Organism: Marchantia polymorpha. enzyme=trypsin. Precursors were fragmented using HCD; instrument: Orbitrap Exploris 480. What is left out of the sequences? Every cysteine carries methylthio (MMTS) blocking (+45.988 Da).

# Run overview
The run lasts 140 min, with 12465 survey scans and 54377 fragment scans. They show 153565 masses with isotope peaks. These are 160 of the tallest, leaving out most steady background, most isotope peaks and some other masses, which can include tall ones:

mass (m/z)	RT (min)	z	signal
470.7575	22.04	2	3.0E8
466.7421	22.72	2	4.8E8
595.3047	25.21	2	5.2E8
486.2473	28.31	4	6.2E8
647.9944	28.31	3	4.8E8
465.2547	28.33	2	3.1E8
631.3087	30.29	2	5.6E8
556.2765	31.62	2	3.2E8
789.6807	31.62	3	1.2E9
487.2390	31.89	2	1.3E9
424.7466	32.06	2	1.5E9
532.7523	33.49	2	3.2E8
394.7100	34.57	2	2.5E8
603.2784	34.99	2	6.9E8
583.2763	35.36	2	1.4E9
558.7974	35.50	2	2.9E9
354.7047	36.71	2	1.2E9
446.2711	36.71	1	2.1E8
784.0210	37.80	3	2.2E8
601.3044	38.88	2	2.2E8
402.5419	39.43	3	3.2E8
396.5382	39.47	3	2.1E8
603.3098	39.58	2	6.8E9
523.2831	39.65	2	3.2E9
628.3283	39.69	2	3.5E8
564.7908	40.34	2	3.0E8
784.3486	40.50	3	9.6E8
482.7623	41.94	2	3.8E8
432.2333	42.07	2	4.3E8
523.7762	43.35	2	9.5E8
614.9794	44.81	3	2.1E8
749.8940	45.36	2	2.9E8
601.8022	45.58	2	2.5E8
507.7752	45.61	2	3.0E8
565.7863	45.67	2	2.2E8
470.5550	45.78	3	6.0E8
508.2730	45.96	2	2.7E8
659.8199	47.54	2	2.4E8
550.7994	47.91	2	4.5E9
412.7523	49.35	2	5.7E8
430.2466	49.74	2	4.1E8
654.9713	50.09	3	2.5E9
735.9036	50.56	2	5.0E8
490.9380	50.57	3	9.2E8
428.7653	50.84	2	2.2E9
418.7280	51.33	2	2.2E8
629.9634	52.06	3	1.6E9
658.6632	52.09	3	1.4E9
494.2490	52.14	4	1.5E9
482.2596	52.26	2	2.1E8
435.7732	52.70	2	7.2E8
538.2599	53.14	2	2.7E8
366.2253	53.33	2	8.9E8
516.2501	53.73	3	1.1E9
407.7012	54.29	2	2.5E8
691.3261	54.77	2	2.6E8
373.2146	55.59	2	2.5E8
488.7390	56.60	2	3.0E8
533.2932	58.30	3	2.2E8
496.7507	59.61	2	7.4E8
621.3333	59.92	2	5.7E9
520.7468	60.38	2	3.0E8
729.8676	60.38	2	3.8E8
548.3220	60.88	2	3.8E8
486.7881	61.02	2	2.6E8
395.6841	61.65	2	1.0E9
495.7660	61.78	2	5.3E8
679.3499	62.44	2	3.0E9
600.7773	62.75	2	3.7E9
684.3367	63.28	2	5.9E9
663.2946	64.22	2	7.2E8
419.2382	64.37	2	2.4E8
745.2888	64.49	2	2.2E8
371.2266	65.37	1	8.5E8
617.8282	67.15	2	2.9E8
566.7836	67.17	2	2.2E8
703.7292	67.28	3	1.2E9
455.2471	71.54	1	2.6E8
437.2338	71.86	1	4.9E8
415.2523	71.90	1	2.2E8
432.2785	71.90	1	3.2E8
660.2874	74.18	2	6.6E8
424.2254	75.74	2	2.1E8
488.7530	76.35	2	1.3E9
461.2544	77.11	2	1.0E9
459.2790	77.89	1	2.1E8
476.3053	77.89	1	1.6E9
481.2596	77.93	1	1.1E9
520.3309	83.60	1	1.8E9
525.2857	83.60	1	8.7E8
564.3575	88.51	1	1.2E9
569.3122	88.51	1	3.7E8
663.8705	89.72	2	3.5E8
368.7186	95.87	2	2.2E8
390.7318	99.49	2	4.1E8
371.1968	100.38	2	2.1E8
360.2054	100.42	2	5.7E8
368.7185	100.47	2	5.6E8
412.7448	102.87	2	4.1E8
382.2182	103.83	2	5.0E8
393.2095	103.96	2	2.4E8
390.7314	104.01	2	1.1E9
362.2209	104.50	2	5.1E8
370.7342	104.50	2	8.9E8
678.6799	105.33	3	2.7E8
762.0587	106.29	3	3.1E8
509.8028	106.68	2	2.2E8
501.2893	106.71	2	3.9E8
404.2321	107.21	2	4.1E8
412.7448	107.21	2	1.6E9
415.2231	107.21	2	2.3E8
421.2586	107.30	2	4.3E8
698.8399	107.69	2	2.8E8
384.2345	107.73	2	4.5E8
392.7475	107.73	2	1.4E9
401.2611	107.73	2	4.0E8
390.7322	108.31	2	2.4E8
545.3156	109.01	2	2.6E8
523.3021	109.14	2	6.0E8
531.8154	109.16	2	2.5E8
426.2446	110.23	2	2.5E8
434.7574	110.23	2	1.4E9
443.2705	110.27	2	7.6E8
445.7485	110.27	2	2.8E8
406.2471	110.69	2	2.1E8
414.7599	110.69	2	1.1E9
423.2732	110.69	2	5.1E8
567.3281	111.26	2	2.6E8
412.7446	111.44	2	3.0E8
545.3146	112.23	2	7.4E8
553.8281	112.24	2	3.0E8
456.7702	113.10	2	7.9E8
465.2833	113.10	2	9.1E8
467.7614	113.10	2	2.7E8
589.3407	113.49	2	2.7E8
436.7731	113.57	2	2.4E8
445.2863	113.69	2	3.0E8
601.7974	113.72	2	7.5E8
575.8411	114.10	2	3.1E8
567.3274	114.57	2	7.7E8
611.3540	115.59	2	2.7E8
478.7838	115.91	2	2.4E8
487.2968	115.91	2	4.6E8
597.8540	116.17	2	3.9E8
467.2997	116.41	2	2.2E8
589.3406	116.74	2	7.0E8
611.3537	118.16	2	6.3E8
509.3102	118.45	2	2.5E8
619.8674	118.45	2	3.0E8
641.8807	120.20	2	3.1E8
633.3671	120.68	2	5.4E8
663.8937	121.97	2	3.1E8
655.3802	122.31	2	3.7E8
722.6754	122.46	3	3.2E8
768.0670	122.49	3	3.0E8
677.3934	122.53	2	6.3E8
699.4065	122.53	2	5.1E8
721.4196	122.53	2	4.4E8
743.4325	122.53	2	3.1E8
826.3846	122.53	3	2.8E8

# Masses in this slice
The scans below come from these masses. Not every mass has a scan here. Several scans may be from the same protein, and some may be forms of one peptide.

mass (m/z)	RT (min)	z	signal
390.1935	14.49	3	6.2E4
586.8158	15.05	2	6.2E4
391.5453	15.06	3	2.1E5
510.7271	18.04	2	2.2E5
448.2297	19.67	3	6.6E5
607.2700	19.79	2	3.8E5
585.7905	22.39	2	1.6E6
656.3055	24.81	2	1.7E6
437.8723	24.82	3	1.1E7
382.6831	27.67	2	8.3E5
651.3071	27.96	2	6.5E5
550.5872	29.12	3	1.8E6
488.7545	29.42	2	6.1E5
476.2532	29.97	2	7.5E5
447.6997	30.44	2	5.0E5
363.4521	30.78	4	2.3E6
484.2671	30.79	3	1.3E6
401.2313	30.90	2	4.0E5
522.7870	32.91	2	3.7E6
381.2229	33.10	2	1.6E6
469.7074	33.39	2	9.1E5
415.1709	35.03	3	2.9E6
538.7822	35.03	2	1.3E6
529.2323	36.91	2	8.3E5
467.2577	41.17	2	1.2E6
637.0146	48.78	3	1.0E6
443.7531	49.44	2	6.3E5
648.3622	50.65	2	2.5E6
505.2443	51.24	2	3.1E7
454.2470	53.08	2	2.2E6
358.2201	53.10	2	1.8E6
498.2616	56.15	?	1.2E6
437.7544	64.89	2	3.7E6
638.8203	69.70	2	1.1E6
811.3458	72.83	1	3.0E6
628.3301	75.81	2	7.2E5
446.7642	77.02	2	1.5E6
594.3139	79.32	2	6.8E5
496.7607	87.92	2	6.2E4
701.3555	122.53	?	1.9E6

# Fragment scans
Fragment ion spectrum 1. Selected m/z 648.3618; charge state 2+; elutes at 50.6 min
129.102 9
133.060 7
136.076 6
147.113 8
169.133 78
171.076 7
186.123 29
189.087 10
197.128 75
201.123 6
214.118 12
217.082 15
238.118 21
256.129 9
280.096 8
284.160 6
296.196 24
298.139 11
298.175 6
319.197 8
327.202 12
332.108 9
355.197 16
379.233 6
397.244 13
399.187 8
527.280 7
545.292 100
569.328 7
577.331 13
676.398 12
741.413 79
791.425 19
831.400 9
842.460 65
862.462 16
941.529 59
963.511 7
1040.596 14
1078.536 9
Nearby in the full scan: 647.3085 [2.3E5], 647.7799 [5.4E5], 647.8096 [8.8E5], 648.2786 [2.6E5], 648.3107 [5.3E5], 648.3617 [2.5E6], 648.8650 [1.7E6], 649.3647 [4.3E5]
Peak assignments:
ion	m/z
y1	147.113
y3	319.197
y5	545.292
y7	741.413
y8	842.460
y9	941.529
y10	1040.596
y11^2+	569.328
b3	256.129
b4	355.197
y1-H2O	129.102
y5-H2O	527.280
b3-H2O	238.118
a4	327.202
internal PV-CO	169.133
internal PV	197.128
internal VT	201.123
internal SPV	284.160
internal PVV	296.196
internal PEA	298.139
internal VTP	298.175
internal PVVT	397.244
internal PEAT	399.187
Assignment: ASPVVTPVPEATK [99%]
Source protein: Proton pump-interactor 1 (AXG93_4280s1100, A0A176WN40)
Likely interfering peptide: TDDTADVTTLSR [z=2] - b2 217.082, b3 332.108, y5 577.331, y6 676.398, y7 791.425, y8 862.462, y9 963.511, y10 1078.536

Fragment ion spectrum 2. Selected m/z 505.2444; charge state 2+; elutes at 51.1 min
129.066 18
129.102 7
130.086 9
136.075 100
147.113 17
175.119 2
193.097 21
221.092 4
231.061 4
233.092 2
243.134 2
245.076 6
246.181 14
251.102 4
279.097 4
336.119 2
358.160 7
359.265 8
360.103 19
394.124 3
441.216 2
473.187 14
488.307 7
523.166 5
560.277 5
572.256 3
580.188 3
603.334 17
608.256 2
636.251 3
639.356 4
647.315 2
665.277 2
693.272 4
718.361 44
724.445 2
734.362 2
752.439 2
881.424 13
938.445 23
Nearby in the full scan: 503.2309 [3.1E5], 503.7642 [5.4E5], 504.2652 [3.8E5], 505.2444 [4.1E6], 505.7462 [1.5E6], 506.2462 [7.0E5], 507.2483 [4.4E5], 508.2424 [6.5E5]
Peak assignments:
ion	m/z
y1	147.113
y2	246.181
y3	359.265
y4	488.307
y5	603.334
y6	718.361
y7	881.424
y7^2+	441.216
y8	938.445
b2	129.066
y1-H2O	129.102
y1-NH3	130.086
internal GY-CO	193.097
internal GY	221.092
internal DD	231.061
internal EL	243.134
internal DE	245.076
internal YD-CO	251.102
internal YD	279.097
internal GYD	336.119
internal DEL	358.160
internal DDE	360.103
internal YDD	394.124
internal DDEL	473.187
internal YDDE	523.166
imm Y	136.075
Assignment: AGYDDELVK [99%]
Source protein: Fructose-bisphosphate aldolase (AXG93_4542s1060, A0A176W271)

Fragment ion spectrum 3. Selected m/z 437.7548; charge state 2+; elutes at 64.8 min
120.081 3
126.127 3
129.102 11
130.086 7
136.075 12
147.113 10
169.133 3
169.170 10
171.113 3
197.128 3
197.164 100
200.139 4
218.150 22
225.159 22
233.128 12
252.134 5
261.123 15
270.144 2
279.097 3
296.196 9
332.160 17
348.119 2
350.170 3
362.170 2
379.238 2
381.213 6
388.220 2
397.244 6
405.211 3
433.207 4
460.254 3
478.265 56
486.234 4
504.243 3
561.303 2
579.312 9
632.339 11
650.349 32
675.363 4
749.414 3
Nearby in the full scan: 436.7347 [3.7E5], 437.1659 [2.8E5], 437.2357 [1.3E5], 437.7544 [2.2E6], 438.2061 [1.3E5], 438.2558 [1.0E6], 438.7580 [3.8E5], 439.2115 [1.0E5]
Peak assignments: nothing assigned
Assignment: no peptide assigned

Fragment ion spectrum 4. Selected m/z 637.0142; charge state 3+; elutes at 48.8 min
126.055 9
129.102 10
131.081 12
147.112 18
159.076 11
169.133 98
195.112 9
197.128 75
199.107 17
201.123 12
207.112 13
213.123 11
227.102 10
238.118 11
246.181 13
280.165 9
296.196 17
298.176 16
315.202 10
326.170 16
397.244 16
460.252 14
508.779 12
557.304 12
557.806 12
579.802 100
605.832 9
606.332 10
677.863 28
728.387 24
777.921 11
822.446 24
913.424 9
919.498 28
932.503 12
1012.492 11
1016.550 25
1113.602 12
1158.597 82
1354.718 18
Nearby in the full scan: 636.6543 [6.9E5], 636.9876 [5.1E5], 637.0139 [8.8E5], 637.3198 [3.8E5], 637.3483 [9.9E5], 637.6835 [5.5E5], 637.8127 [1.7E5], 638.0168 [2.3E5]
Against scan 1, the neutral mass is about 613.31 Da heavier. Shared peaks include that scan's y1. Moved by the same mass: scan 1's y3 to 932.503 (y8 here), y5 to 1158.597 (y10 here), y7 to 1354.718 (y12 here).
Peak assignments:
ion	m/z
y1	147.112
y2	246.181
y8	932.503
y10	1158.597
y10^2+	579.802
y12	1354.718
y12^2+	677.863
y13^2+	728.387
y14^2+	777.921
y17^2+	919.498
b2	159.076
y1-H2O	129.102
b3-H2O	238.118
a2	131.081
internal PV-CO	169.133
internal PV	197.128
internal TP	199.107
internal VT	201.123
internal PE	227.102
internal VTP-H2O	280.165
internal PVV	296.196
internal VTP	298.176
internal VPE	326.170
internal PVVT	397.244
Assignment: ASPVVTPVPEATKQEEVK [99%]
Source protein: Proton pump-interactor 1 (AXG93_4280s1100, A0A176WN40)

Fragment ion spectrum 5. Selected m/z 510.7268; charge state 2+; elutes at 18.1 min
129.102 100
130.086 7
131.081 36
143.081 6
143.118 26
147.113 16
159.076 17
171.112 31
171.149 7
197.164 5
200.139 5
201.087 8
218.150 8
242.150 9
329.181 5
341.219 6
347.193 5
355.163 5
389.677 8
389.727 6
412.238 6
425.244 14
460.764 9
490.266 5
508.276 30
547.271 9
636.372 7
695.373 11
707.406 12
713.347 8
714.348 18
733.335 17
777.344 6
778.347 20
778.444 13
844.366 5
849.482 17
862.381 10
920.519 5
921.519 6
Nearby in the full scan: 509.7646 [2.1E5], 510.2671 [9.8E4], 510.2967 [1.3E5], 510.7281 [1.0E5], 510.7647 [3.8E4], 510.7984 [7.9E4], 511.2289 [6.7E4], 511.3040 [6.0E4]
Peak assignments:
ion	m/z
y1	147.113
y2	218.150
y3	347.193
y5	547.271
y7	733.335
y8	862.381
b2	159.076
y1-H2O	129.102
y1-NH3	130.086
y2-H2O	200.139
y3-H2O	329.181
y8-H2O	844.366
a2	131.081
Assignment: SAEGEAEEAK [99%]
Source protein: Fructose-bisphosphate aldolase (AXG93_4542s1060, A0A176W271)

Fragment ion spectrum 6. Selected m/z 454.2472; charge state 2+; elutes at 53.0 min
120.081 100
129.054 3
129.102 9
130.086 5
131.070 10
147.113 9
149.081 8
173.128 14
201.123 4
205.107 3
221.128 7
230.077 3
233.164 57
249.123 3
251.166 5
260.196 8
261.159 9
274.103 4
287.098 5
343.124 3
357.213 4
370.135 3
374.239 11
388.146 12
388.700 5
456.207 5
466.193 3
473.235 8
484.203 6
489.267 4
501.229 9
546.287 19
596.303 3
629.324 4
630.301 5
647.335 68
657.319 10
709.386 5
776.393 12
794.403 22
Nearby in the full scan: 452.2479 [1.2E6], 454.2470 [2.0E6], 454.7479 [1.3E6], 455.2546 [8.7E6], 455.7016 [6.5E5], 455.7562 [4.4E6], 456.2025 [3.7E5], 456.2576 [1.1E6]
Peak assignments:
ion	m/z
y1	147.113
y2	260.196
y3	374.239
y4	489.267
y5	546.287
y6	647.335
y7	794.403
b2	261.159
y1-H2O	129.102
y1-NH3	130.086
y3-NH3	357.213
y6-H2O	629.324
y7-H2O	776.393
y7-H2O^2+	388.700
a2	233.164
internal FT-CO	221.128
internal DN	230.077
internal FT	249.123
internal TGD	274.103
internal GDN	287.098
internal TGDN	388.146
imm F	120.081
Assignment: LFTGDNLK [99%]
Source protein: Uncharacterized protein (AXG93_3340s1180, A0A176VTT0)

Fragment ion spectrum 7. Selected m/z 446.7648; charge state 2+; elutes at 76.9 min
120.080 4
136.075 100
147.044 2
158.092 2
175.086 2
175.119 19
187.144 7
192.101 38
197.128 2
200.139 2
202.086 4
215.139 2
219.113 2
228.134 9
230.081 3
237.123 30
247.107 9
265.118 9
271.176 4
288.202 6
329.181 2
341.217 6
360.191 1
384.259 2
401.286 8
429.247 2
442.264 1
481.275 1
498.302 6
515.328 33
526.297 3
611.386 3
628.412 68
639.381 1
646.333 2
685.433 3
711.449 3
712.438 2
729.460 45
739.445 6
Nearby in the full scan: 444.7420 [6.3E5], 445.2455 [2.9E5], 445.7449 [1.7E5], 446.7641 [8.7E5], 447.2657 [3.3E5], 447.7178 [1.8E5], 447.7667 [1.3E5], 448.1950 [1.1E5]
Peak assignments:
ion	m/z
y1	175.119
y2	288.202
y3	401.286
y4	515.328
y5	628.412
y6	729.460
b2	265.118
y1-NH3	158.092
y2-NH3	271.176
y3-NH3	384.259
y4-NH3	498.302
y5-NH3	611.386
y6-H2O	711.449
y6-NH3	712.438
b2-H2O	247.107
b3-H2O	360.191
a2	237.123
internal TL-CO	187.144
internal TL-H2O	197.128
internal LN-CO	200.139
internal TL	215.139
internal LN	228.134
internal TLN	329.181
internal LNL	341.217
internal TLNL	442.264
imm Y	136.075
Assignment: YTLNLLR [99%]
Source protein: Fructose-bisphosphate aldolase (AXG93_4542s1060, A0A176W271)

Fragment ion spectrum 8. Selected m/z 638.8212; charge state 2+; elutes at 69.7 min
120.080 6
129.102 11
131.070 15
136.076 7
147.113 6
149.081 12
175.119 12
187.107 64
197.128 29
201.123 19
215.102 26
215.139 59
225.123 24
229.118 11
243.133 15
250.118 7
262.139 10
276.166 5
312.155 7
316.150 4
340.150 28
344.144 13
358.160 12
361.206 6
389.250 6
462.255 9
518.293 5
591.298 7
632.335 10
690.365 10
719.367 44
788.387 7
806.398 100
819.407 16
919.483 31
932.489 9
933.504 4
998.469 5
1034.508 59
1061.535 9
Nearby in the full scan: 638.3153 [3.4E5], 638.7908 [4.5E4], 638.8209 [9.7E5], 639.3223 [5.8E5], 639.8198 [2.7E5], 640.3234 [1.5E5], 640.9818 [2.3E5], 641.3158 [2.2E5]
Peak assignments:
ion	m/z
y1	175.119
y2	276.166
y3	389.250
y4	518.293
y5	632.335
y6	719.367
y7	806.398
y8	919.483
y9	1034.508
b2	243.133
b3	358.160
y7-H2O	788.387
b2-H2O	225.123
b3-H2O	340.150
a2	215.139
internal LS	201.123
internal LD	229.118
internal DLS	316.150
Assignment: ELDLSSNELTR [99%]
Source protein: WPP domain-containing protein (AXG93_1543s1190, A0A176VYM4)

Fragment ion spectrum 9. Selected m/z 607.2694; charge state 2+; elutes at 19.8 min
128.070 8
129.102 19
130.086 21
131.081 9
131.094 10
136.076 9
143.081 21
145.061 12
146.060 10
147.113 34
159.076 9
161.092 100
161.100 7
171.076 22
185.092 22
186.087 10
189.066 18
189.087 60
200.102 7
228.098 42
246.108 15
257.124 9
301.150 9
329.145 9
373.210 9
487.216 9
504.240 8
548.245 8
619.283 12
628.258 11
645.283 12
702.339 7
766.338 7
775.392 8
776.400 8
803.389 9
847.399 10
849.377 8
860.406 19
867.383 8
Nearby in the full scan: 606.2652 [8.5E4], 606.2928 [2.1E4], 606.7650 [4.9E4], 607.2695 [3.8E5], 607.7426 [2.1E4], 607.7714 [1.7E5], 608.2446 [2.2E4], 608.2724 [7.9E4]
Peak assignments: nothing assigned
Assignment: no reliable match

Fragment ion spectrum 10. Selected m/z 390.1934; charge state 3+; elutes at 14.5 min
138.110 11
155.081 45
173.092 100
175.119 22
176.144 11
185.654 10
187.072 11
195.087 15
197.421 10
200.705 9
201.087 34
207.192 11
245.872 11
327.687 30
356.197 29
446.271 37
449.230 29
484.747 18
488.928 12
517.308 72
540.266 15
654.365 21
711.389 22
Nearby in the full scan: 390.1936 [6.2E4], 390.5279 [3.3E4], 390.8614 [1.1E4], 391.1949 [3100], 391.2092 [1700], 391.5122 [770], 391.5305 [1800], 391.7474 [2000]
Peak assignments:
ion	m/z
y1	175.119
y4	446.271
y5	517.308
y6	654.365
y6^2+	327.687
y7	711.389
y7^2+	356.197
y9^2+	449.230
y10^2+	484.747
b2	201.087
y11-H2O^2+	540.266
a2	173.092
internal GE	187.072
internal GH	195.087
Assignment: AEAGEGHATVAR [99%]
Source protein: Uncharacterized protein (AXG93_4278s1050, A0A176W4H5)

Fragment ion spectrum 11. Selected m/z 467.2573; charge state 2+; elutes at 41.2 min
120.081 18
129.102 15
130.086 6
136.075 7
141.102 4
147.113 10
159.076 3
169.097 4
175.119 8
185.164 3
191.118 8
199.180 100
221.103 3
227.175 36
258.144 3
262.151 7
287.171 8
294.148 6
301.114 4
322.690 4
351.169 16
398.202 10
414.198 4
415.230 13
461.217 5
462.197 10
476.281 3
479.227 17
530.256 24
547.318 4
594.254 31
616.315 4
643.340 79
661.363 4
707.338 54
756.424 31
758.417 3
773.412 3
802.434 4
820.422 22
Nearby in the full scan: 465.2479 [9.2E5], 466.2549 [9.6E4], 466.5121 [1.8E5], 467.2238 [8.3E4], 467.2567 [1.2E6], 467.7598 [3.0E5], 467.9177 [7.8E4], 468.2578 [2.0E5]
Peak assignments:
ion	m/z
y1	147.113
y2	294.148
y3	351.169
y4	479.227
y5	594.254
y6	707.338
y7	820.422
b2	227.175
y1-H2O	129.102
y1-NH3	130.086
y3-CH4SO	287.171
y4-CH4SO	415.230
y4-H2O	461.217
y4-NH3	462.197
y5-CH4SO	530.256
y6-CH4SO	643.340
y7-CH4SO	756.424
a2	199.180
internal DQG	301.114
internal IDQG	414.198
Assignment: ILIDQGM(ox)K [99%]
Source protein: Small ribosomal subunit protein uS11c (rps11, P06364)

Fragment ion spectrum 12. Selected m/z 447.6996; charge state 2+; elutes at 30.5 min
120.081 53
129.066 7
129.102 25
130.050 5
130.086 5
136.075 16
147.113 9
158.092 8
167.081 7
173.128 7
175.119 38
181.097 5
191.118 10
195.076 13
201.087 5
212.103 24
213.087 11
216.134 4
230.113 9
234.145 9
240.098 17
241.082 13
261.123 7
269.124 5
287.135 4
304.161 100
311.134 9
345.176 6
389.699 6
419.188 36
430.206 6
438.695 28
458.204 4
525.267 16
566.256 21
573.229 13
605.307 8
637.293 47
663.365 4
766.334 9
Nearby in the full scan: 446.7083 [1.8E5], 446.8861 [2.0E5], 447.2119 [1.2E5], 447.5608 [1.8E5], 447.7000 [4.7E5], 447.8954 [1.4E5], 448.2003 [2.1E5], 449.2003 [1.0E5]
Peak assignments:
ion	m/z
y1	175.119
y2	304.161
y3	419.188
y4	566.256
y5	637.293
y6	766.334
y1-NH3	158.092
y2-NH3	287.135
b2-H2O	240.098
b2-NH3	241.082
b3-H2O	311.134
b4-H2O	458.204
b5-H2O	573.229
a2	230.113
precursor-H2O^2+	438.695
internal EA	201.087
imm F	120.081
Assignment: QEAFDER [99%]
Source protein: Proton pump-interactor 1 (AXG93_4280s1100, A0A176WN40)

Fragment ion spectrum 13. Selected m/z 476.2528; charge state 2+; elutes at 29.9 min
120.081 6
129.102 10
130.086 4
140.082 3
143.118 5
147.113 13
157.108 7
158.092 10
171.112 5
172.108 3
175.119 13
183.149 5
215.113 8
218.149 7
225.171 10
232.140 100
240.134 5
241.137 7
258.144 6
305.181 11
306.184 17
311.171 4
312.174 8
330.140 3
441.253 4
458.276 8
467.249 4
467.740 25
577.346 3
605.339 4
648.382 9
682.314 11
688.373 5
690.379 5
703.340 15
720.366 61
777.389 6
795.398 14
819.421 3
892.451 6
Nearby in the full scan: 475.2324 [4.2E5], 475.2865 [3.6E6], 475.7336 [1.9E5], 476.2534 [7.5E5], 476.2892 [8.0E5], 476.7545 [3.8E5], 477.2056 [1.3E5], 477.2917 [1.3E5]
Peak assignments:
ion	m/z
y1	175.119
y2	232.140
y6	682.314
y7	795.398
b4	458.276
b5	605.339
b6	720.366
b7	777.389
y1-H2O	157.108
y1-NH3	158.092
y2-NH3	215.113
y3-NH3	330.140
b6-NH3	703.340
a5	577.346
precursor-H2O^2+	467.249
precursor-NH3^2+	467.740
imm F	120.081
Assignment: RLSTFDGR [99%]
Source protein: Proton pump-interactor 1 (AXG93_4280s1100, A0A176WN40)

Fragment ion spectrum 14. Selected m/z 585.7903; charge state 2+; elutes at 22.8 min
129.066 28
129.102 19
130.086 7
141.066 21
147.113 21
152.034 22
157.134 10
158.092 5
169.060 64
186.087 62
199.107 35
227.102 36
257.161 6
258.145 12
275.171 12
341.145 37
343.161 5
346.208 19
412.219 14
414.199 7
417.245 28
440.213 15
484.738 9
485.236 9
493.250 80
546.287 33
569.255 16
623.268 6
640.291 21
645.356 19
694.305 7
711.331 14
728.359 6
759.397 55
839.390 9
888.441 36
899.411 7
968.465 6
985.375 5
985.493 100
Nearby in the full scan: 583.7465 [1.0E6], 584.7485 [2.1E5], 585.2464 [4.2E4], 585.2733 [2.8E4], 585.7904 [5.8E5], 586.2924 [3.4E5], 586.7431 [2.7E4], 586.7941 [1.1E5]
Peak assignments:
ion	m/z
y1	147.113
y2	275.171
y3	346.208
y4	417.245
y5	546.287
y6	645.356
y7	759.397
y8	888.441
y9	985.493
y9^2+	493.250
b2	186.087
y1-H2O	129.102
y1-NH3	130.086
y2-H2O	257.161
y2-NH3	258.145
y9-NH3	968.465
y9-NH3^2+	484.738
b2-NH3	169.060
a2	158.092
internal PE-CO	199.107
internal PE	227.102
internal PEN	341.145
internal ENV	343.161
internal NVEA	414.199
internal PENV	440.213
internal PENVE	569.255
internal PENVEA	640.291
y9-NH3^2+ isotope	485.236
Assignment: GQPENVEAAQK [99%]
Source protein: Fructose-bisphosphate aldolase (AXG93_4542s1060, A0A176W271)

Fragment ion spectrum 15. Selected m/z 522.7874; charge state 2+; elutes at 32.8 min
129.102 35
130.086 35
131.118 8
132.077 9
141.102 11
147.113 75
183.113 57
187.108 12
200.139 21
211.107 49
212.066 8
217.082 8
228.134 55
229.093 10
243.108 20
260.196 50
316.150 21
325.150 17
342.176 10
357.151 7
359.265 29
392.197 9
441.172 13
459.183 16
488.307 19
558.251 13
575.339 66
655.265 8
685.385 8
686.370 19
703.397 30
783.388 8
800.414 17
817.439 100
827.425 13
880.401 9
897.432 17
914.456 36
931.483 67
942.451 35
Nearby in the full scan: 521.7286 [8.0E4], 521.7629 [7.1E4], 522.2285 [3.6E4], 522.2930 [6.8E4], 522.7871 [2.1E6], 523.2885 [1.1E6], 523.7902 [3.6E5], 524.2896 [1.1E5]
Peak assignments:
ion	m/z
y1	147.113
y2	260.196
y3	359.265
y4	488.307
y5	575.339
y6	703.397
y7	817.439
y8	931.483
b2	228.134
b3	342.176
y1-H2O	129.102
y1-NH3	130.086
y6-H2O	685.385
y6-NH3	686.370
y7-NH3	800.414
y8-NH3	914.456
b2-NH3	211.107
b3-NH3	325.150
a2	200.139
internal SE	217.082
internal NN	229.093
internal NQ	243.108
internal SEV	316.150
internal NNQ	357.151
internal NQSE	459.183
Assignment: LNNQSEVLK [99%]
Source protein: Uncharacterized protein (AXG93_2767s1050, A0A176VXI4)

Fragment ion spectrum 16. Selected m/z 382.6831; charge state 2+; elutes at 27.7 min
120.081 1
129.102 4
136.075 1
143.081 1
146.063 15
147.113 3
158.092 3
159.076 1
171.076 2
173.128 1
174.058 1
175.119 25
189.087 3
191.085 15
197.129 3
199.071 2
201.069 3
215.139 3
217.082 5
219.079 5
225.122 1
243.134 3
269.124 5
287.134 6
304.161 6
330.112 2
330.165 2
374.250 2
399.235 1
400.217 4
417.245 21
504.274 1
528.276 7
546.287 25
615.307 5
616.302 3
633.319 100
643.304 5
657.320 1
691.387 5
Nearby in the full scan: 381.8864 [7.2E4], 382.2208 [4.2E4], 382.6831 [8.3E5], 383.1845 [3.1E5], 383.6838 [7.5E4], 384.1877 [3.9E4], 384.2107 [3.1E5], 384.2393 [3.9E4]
Peak assignments:
ion	m/z
y1	147.113
y4	417.245
y5	546.287
y6	633.319
b2	219.079
y1-H2O	129.102
y4-H2O	399.235
y4-NH3	400.217
y5-H2O	528.276
y6-H2O	615.307
b2-H2O	201.069
b3-H2O	330.112
a2	191.085
internal SE-CO	189.087
internal SE-H2O	199.071
internal SE	217.082
Assignment: MSEAQAK [95%]
Source protein: Small VCP/p97-interacting protein (MARPO_0040s0100, A0A2R6X2U9)

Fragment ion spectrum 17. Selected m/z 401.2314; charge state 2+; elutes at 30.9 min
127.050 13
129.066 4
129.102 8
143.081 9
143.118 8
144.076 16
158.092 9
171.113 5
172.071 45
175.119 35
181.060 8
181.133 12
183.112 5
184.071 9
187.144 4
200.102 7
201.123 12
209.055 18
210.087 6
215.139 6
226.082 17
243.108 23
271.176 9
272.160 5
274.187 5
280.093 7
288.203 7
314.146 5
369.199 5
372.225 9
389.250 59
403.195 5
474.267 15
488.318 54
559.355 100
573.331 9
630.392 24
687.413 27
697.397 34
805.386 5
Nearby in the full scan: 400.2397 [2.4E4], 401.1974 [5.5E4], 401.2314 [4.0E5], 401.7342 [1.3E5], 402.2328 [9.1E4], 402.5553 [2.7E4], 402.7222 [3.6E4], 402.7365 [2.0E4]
Peak assignments:
ion	m/z
y1	175.119
y2	288.203
y3	389.250
y4	488.318
y5	559.355
y6	630.392
y7	687.413
b2	172.071
b3	243.108
b4	314.146
y1-NH3	158.092
y2-NH3	271.176
y3-NH3	372.225
b3-NH3	226.082
a2	144.076
internal GA	129.066
internal AA	143.081
internal AV-CO	143.118
internal AV	171.113
internal VT-H2O	183.112
internal TL-CO	187.144
internal GAA	200.102
internal VT	201.123
internal TL	215.139
internal AVT	272.160
Assignment: NGAAVTLR [99%]
Source protein: Uncharacterized protein (AXG93_2767s1050, A0A176VXI4)

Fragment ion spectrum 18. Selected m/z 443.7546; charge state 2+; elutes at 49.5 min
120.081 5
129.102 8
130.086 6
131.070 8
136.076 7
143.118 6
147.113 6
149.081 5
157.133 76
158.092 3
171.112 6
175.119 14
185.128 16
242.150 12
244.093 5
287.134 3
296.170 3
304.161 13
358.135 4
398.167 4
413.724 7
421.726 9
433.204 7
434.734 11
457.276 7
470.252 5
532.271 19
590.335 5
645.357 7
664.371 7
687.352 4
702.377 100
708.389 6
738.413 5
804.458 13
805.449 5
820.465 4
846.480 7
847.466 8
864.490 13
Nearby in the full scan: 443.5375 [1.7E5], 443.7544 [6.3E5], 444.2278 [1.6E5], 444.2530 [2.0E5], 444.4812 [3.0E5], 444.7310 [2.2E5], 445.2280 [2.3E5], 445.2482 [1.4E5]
Peak assignments:
ion	m/z
y1	175.119
y2	304.161
y3	433.204
y4	532.271
y5	645.357
y6	702.377
b2	185.128
b3	242.150
y1-NH3	158.092
y2-NH3	287.134
a2	157.133
internal IG-CO	143.118
internal IG	171.112
Assignment: AIGLVEER [90%]
Source protein: Alkaline/neutral invertase (AXG93_2528s2080, A0A176WNW2)

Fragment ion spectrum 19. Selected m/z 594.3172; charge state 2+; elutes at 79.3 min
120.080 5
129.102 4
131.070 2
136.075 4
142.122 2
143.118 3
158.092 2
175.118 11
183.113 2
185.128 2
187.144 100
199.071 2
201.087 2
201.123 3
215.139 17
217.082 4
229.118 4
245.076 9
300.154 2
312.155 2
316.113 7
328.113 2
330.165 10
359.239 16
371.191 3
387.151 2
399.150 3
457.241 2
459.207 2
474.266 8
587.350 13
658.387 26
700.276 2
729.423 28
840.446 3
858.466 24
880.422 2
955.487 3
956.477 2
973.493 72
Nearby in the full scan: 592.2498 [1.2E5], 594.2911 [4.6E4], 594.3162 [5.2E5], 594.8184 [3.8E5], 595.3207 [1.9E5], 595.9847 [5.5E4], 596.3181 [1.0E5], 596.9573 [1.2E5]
Peak assignments:
ion	m/z
y1	175.118
y3	359.239
y4	474.266
y5	587.350
y6	658.387
y7	729.423
y8	858.466
y9	973.493
b2	215.139
b3	330.165
b4	459.207
y1-NH3	158.092
y4-NH3	457.241
y9-H2O	955.487
b3-H2O	312.155
a2	187.144
internal AL	185.128
internal EA	201.087
internal LD-CO	201.123
internal DE-CO	217.082
internal LD	229.118
internal DE	245.076
internal ALD	300.154
internal DEA	316.113
internal AALD	371.191
internal DEAA	387.151
Assignment: TLDEAALDAIR [99%]
Source protein: Uncharacterized protein (AXG93_4278s1050, A0A176W4H5)

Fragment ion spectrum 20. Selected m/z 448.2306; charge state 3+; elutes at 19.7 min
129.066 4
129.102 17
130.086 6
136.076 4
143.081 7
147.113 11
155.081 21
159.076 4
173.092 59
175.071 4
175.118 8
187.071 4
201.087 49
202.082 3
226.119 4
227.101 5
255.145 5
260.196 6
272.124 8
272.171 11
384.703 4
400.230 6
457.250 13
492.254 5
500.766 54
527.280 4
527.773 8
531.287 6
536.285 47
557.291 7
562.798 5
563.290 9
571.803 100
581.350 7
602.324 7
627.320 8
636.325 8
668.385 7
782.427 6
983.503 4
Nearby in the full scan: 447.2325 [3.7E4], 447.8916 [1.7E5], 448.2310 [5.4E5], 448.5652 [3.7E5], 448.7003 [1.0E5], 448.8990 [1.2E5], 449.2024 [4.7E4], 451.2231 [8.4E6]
Peak assignments:
ion	m/z
y1	175.118
y2	272.171
y7^2+	400.230
y8^2+	457.250
y9^2+	500.766
y10^2+	536.285
y11^2+	571.803
y12^2+	636.325
b2	201.087
b3	272.124
y2-NH3	255.145
y5-NH3	581.350
y6-NH3	668.385
y7-NH3	782.427
y9-NH3	983.503
y9-NH3^2+	492.254
y10-H2O^2+	527.280
y10-NH3^2+	527.773
y11-H2O^2+	562.798
y11-NH3^2+	563.290
y12-H2O^2+	627.320
a2	173.092
internal AA	143.081
internal AS	159.076
internal SN	202.082
Assignment: AEAASNNSGLRPR [99%]
Source protein: Mannosylglycerate hydrolase MGH1-like glycoside hydrolase domain-containing protein (AXG93_203s1060, A0A176VKA5)

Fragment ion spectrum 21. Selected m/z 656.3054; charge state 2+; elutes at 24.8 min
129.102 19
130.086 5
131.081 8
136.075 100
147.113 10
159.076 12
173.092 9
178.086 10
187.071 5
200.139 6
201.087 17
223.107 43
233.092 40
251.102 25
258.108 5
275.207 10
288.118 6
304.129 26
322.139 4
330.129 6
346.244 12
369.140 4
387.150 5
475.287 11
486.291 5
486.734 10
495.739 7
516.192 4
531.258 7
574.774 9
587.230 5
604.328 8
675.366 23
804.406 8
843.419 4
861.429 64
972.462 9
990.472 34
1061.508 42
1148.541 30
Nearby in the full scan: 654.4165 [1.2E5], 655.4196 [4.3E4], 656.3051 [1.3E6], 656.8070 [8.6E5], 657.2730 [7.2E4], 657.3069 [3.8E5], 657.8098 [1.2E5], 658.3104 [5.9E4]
Peak assignments:
ion	m/z
y1	147.113
y2	275.207
y3	346.244
y4	475.287
y5	604.328
y6	675.366
y7	804.406
y8	861.429
y9	990.472
y9^2+	495.739
y10	1061.508
y10^2+	531.258
y11	1148.541
y11^2+	574.774
b2	251.102
b3	322.139
y1-H2O	129.102
y1-NH3	130.086
y8-H2O	843.419
y9-H2O	972.462
y9-H2O^2+	486.734
b2-H2O	233.092
b3-H2O	304.129
a2	223.107
internal SA-CO	131.081
internal SA	159.076
internal AE-CO	173.092
internal EG	187.071
internal AK	200.139
internal AE	201.087
internal AEG	258.108
internal SAE	288.118
internal EAE	330.129
internal AEGE	387.150
imm Y	136.075
Assignment: YSAEGEAEEAKK [99%]
Source protein: Fructose-bisphosphate aldolase (AXG93_4542s1060, A0A176W271)

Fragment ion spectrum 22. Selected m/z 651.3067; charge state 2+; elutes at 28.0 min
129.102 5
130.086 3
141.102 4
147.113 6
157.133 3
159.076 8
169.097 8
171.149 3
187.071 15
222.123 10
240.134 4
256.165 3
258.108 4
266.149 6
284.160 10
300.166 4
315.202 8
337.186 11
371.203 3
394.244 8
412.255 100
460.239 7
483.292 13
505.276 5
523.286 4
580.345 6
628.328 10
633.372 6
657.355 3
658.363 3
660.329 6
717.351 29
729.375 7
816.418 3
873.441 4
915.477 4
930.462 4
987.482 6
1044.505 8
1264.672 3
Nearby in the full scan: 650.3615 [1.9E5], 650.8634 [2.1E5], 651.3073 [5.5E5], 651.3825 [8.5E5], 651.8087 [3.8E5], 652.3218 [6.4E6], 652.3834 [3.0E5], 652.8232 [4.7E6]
Peak assignments:
ion	m/z
y1	147.113
y8	660.329
y9	717.351
y10	816.418
y11	873.441
y12	930.462
y13	987.482
y14	1044.505
b2	187.071
b3	258.108
y1-H2O	129.102
y1-NH3	130.086
a2	159.076
Assignment: DAAGGGGVGGGGGDAVK [99%]
Source protein: RRM domain-containing protein (AXG93_961s1360, A0A176VRX0)

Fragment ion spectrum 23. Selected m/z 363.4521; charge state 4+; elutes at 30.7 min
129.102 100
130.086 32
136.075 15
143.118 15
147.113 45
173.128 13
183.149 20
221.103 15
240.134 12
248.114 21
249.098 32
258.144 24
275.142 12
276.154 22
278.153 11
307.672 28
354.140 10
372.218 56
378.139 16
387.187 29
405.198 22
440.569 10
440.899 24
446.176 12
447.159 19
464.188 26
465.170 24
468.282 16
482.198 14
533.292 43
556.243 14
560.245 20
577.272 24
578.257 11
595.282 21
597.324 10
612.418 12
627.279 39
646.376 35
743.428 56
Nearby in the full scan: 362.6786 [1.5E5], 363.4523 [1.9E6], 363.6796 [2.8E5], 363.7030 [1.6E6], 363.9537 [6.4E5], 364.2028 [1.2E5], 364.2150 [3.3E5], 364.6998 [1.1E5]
Peak assignments:
ion	m/z
y1	147.113
y2	276.154
y3	405.198
y4	533.292
y5	646.376
y6	743.428
y6^2+	372.218
b5	595.282
y1-H2O	129.102
y1-NH3	130.086
y2-H2O	258.144
y3-H2O	387.187
b5-H2O	577.272
b5-NH3	578.257
internal HES	354.140
internal PLKE	468.282
internal QHES	482.198
internal PLKEE	597.324
Assignment: IQHESIPLKEEK [99%]
Source protein: Proton pump-interactor 1 (AXG93_4280s1100, A0A176WN40)

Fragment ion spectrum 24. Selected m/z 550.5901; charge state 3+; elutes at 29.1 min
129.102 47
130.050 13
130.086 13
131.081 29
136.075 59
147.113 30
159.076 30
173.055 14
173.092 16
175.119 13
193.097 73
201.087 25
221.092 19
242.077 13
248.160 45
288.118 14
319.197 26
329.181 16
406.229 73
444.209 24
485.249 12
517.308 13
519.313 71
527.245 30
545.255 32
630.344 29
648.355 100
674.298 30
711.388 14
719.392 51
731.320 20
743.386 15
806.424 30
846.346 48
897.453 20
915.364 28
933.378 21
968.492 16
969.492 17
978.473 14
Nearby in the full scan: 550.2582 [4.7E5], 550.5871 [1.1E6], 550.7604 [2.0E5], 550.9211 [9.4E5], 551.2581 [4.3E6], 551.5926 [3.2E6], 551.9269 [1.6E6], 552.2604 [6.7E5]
Against scan 10, this peptide measures about 481.19 Da heavier. Recurring here: that scan's y1, y5 and y7.
Peak assignments:
ion	m/z
y1	175.119
y5	517.308
y7	711.388
y9	897.453
y10	968.492
b2	221.092
a2	193.097
imm Y	136.075
y10 isotope	969.492
Assignment: GYSSSAEAGEGHATVAR [90%]
Source protein: Uncharacterized protein (AXG93_4278s1050, A0A176W4H5)

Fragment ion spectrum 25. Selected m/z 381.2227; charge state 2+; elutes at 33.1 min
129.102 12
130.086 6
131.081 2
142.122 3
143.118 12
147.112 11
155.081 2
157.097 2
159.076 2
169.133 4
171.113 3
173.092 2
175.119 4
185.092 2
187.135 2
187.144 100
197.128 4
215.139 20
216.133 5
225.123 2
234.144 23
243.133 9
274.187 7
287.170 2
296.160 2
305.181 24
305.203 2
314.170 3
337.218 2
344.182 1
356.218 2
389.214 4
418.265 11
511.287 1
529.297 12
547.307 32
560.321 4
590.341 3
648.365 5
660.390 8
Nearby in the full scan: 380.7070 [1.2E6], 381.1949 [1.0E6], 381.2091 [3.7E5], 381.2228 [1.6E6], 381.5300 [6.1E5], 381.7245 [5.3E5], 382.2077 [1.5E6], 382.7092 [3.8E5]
Peak assignments:
ion	m/z
y1	147.112
y2	234.144
y3	305.181
y4	418.265
y5	547.307
y6	660.390
b2	215.139
b3	344.182
y1-H2O	129.102
y1-NH3	130.086
y2-H2O	216.133
y3-H2O	287.170
y5-H2O	529.297
b2-H2O	197.128
a2	187.144
internal AS-CO	131.081
internal AS	159.076
internal LE-H2O	225.123
internal LE	243.133
internal EIA-H2O	296.160
internal EIA	314.170
internal LEI	356.218
Assignment: TLEIASK [98%]
Source protein: Fructose-bisphosphate aldolase (AXG93_4542s1060, A0A176W271)

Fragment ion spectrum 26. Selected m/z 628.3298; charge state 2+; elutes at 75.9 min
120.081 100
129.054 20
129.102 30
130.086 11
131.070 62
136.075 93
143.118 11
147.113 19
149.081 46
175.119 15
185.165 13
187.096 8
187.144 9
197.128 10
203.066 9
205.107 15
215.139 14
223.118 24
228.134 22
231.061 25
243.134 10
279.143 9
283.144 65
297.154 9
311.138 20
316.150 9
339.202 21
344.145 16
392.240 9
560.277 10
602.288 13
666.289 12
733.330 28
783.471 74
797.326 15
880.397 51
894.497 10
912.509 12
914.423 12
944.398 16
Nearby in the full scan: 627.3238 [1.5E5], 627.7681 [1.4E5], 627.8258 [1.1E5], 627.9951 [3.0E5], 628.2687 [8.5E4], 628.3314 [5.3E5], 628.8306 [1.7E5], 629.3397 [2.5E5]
Peak assignments:
ion	m/z
y1	147.113
y7	783.471
y7^2+	392.240
y8	912.509
b2	231.061
b3	344.145
y1-H2O	129.102
y1-NH3	130.086
y8-H2O	894.497
a2	203.066
a3	316.150
Assignment: DDIEPLQLANK [90%]
Source protein: Proton pump-interactor 1 (AXG93_4280s1100, A0A176WN40)

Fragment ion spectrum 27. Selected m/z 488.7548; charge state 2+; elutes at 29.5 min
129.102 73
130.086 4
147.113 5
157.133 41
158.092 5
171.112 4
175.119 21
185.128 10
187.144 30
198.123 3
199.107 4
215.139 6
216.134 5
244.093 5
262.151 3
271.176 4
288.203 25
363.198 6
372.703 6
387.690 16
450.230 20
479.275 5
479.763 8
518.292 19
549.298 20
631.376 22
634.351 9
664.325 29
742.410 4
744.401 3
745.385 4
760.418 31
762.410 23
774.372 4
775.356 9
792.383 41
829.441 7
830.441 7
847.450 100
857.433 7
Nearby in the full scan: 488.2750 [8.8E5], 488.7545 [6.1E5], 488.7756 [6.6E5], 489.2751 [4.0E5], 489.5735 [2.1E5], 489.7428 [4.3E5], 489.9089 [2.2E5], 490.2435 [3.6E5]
Peak assignments:
ion	m/z
y1	175.119
y2	262.151
y3	363.198
y4	450.230
y5	549.298
y6	664.325
y7	792.383
b2	185.128
y1-NH3	158.092
y7-H2O	774.372
y7-NH3	775.356
y7-H2O^2+	387.690
a2	157.133
Assignment: AIQDVSTSR [99%]
Source protein: Nucleotidyl transferase domain-containing protein (Mp_6g00070, A0AAF6BLX8)

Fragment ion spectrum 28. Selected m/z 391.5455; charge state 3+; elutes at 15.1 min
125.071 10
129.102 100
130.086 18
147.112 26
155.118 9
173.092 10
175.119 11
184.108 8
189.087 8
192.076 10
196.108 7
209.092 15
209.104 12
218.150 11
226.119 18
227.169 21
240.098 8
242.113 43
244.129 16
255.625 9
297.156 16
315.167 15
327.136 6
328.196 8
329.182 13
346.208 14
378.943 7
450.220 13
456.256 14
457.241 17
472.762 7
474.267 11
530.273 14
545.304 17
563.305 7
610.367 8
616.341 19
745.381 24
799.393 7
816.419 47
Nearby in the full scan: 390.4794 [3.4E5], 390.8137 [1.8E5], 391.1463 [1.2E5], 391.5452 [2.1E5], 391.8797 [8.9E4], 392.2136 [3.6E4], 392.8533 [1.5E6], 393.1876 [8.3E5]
Peak assignments:
ion	m/z
y1	147.112
y2	218.150
y3	346.208
y4	474.267
y5	545.304
y6	616.341
y7	745.381
y8	816.419
y9^2+	472.762
y10^2+	530.273
y1-H2O	129.102
y1-NH3	130.086
y3-H2O	328.196
y3-NH3	329.182
y4-H2O	456.256
y4-NH3	457.241
y8-NH3	799.393
internal DKA	315.167
Assignment: IDKAEAAQQAK [99%]
Source protein: WPP domain-containing protein (AXG93_1543s1190, A0A176VYM4)

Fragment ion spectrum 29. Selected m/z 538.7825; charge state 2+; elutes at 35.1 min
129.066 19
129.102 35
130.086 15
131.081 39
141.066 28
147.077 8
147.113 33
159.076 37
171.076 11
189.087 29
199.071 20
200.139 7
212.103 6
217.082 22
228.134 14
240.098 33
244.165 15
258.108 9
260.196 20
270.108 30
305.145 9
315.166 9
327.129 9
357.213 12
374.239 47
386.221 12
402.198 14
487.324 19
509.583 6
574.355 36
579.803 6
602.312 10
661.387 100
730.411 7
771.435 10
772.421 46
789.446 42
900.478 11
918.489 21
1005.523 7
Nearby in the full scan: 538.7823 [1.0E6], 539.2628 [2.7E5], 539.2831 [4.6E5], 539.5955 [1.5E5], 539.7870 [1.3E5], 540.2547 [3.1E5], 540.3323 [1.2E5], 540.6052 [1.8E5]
Peak assignments:
ion	m/z
y1	147.113
y2	260.196
y3	374.239
y4	487.324
y5	574.355
y6	661.387
y7	789.446
y8	918.489
y9	1005.523
b2	159.076
y1-H2O	129.102
y1-NH3	130.086
y3-NH3	357.213
y7-H2O	771.435
y7-NH3	772.421
y7-H2O^2+	386.221
y8-H2O	900.478
b2-H2O	141.066
b3-H2O	270.108
a2	131.081
internal SE-CO	189.087
internal SE-H2O	199.071
internal IN-CO	200.139
internal SE	217.082
internal IN	228.134
internal EQ-H2O	240.098
internal EQ	258.108
internal SIN	315.166
internal SSIN	402.198
Assignment: ASEQSSINLK [99%]
Source protein: Mannosylglycerate hydrolase MGH1-like glycoside hydrolase domain-containing protein (AXG93_203s1060, A0A176VKA5)

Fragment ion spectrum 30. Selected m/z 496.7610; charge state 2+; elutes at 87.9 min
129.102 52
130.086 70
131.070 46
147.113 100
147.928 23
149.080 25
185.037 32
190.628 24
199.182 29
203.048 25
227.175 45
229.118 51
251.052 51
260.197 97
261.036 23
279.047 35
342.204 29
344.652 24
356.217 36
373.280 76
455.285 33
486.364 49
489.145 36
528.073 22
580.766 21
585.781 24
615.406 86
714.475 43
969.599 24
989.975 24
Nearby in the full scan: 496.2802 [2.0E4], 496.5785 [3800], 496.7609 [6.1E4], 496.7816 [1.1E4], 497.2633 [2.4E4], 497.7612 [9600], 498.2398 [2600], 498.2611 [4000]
Peak assignments:
ion	m/z
y1	147.113
y2	260.197
y3	373.280
y4	486.364
y5	615.406
y6	714.475
b2	279.047
y1-H2O	129.102
y1-NH3	130.086
b2-H2O	261.036
b4-H2O	489.145
a2	251.052
internal IL-CO	199.182
internal IL	227.175
internal VE	229.118
internal VEI	342.204
internal EIL	356.217
internal VEIL	455.285
Assignment: ECVEILLK [99%]
Source protein: Uncharacterized protein (AXG93_2767s1050, A0A176VXI4)

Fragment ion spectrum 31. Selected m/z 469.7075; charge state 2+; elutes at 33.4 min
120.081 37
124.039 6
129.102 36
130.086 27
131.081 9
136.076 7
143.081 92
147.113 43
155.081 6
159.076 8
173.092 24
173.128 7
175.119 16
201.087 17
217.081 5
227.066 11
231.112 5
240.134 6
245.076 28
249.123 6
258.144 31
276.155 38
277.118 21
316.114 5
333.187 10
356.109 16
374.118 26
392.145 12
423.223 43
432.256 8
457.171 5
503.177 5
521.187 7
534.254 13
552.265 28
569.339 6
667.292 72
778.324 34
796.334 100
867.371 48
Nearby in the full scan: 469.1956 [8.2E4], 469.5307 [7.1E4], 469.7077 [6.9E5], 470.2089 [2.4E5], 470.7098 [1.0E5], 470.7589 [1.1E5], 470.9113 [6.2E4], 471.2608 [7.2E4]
Peak assignments:
ion	m/z
y1	147.113
y2	276.155
y3	423.223
y4	552.265
y5	667.292
y6	796.334
y7	867.371
b2	143.081
y1-H2O	129.102
y1-NH3	130.086
y2-H2O	258.144
y4-H2O	534.254
y6-H2O	778.324
internal AE-CO	173.092
internal AE	201.087
internal ED-CO	217.081
internal ED-H2O	227.066
internal ED	245.076
internal EF-CO	249.123
internal EF	277.118
internal AED	316.114
internal EDE-H2O	356.109
internal EDE	374.118
internal DEF	392.145
internal EDEF	521.187
imm F	120.081
Assignment: AAEDEFEK [99%]
Source protein: Proton pump-interactor 1 (AXG93_4280s1100, A0A176WN40)

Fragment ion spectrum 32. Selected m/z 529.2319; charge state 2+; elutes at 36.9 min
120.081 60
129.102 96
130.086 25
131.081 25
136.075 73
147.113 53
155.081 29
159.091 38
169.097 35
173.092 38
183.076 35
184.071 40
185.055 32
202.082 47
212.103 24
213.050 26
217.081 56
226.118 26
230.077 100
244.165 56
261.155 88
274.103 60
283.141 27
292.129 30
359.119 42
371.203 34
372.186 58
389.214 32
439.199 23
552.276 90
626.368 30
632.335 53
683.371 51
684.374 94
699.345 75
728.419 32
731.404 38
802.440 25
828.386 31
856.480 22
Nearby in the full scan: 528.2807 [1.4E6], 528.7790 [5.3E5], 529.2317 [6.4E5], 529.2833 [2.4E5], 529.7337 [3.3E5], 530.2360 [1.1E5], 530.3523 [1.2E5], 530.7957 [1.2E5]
Peak assignments:
ion	m/z
y1	147.113
y2	261.155
y3	389.214
y4	552.276
y5	699.345
y6	828.386
b2	230.077
b3	359.119
y1-H2O	129.102
y1-NH3	130.086
y3-H2O	371.203
y3-NH3	372.186
b2-NH3	213.050
a2	202.082
internal YQ	292.129
internal FYQ	439.199
imm F	120.081
imm Y	136.075
Assignment: NDEFYQNK [99%]
Source protein: Proton pump-interactor 1 (AXG93_4280s1100, A0A176WN40)

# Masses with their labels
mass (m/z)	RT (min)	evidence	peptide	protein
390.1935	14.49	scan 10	AEAGEGHATVAR	Uncharacterized protein (A0A176W4H5)
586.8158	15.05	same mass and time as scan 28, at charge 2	IDKAEAAQQAK	WPP domain-containing protein (A0A176VYM4)
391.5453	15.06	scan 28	IDKAEAAQQAK	WPP domain-containing protein (A0A176VYM4)
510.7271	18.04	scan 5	SAEGEAEEAK	Fructose-bisphosphate aldolase (A0A176W271)
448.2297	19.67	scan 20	AEAASNNSGLRPR	Mannosylglycerate hydrolase MGH1-like glycoside hydrolase domain-containing protein (A0A176VKA5)
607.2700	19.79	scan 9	unassigned	-
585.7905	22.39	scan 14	GQPENVEAAQK	Fructose-bisphosphate aldolase (A0A176W271)
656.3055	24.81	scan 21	YSAEGEAEEAKK	Fructose-bisphosphate aldolase (A0A176W271)
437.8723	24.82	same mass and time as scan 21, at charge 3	YSAEGEAEEAKK	Fructose-bisphosphate aldolase (A0A176W271)
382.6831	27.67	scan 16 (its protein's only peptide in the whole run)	MSEAQAK	Small VCP/p97-interacting protein (A0A2R6X2U9) (rests on one peptide)
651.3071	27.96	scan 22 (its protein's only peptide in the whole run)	DAAGGGGVGGGGGDAVK	RRM domain-containing protein (A0A176VRX0) (rests on one peptide)
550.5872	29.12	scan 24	GYSSSAEAGEGHATVAR	Uncharacterized protein (A0A176W4H5)
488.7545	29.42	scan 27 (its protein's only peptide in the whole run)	AIQDVSTSR	Nucleotidyl transferase domain-containing protein (A0AAF6BLX8) (rests on one peptide)
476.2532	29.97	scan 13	RLSTFDGR	Proton pump-interactor 1 (A0A176WN40)
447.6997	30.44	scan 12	QEAFDER	Proton pump-interactor 1 (A0A176WN40)
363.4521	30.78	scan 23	IQHESIPLKEEK	Proton pump-interactor 1 (A0A176WN40)
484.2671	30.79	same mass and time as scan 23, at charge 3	IQHESIPLKEEK	Proton pump-interactor 1 (A0A176WN40)
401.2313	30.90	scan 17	NGAAVTLR	Uncharacterized protein (A0A176VXI4)
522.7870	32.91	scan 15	LNNQSEVLK	Uncharacterized protein (A0A176VXI4)
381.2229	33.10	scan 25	TLEIASK	Fructose-bisphosphate aldolase (A0A176W271)
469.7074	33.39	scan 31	AAEDEFEK	Proton pump-interactor 1 (A0A176WN40)
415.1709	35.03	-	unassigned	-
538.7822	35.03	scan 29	ASEQSSINLK	Mannosylglycerate hydrolase MGH1-like glycoside hydrolase domain-containing protein (A0A176VKA5)
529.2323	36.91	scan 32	NDEFYQNK	Proton pump-interactor 1 (A0A176WN40)
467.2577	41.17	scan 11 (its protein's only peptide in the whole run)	ILIDQGM(ox)K	rps11 (rests on one peptide)
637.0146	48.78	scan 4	ASPVVTPVPEATKQEEVK	Proton pump-interactor 1 (A0A176WN40)
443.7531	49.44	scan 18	AIGLVEER	Alkaline/neutral invertase (A0A176WNW2)
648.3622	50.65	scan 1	ASPVVTPVPEATK	Proton pump-interactor 1 (A0A176WN40)
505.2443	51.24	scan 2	AGYDDELVK	Fructose-bisphosphate aldolase (A0A176W271)
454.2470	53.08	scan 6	LFTGDNLK	Uncharacterized protein (A0A176VTT0)
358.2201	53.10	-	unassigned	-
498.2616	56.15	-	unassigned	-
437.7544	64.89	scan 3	unassigned	-
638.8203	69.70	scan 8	ELDLSSNELTR	WPP domain-containing protein (A0A176VYM4)
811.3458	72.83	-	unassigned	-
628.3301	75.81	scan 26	DDIEPLQLANK	Proton pump-interactor 1 (A0A176WN40)
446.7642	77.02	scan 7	YTLNLLR	Fructose-bisphosphate aldolase (A0A176W271)
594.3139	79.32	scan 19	TLDEAALDAIR	Uncharacterized protein (A0A176W4H5)
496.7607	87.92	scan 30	ECVEILLK	Uncharacterized protein (A0A176VXI4)
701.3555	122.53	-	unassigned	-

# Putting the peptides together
- Scans 1, 4, 12, 13, 23, 26, 31 and 32: 8 peptides of Proton pump-interactor 1 (AXG93_4280s1100, A0A176WN40). These scans cover residues 246-256, 290-301, 364-371, 391-397, 408-415, 469-476 and 557-574 of its 742 residues.
- Scans 2, 5, 7, 14, 21 and 25: 6 peptides of Fructose-bisphosphate aldolase (AXG93_4542s1060, A0A176W271). These scans cover residues 49-57, 239-245, 289-295, 351-361 and 378-389 of its 398 residues.
- Scans 8 and 28: 2 peptides of WPP domain-containing protein (AXG93_1543s1190, A0A176VYM4). These scans cover residues 45-55 and 436-446 of its 531 residues.
- Scans 10, 19 and 24: 3 peptides of Uncharacterized protein (AXG93_4278s1050, A0A176W4H5). These scans cover residues 672-688 and 710-720 of its 837 residues.
- Scans 15, 17 and 30: 3 peptides of Uncharacterized protein (AXG93_2767s1050, A0A176VXI4). These scans cover residues 302-317 and 330-338 of its 346 residues.
- Scans 20 and 29: 2 peptides of Mannosylglycerate hydrolase MGH1-like glycoside hydrolase domain-containing protein (AXG93_203s1060, A0A176VKA5). These scans cover residues 261-283 of its 711 residues.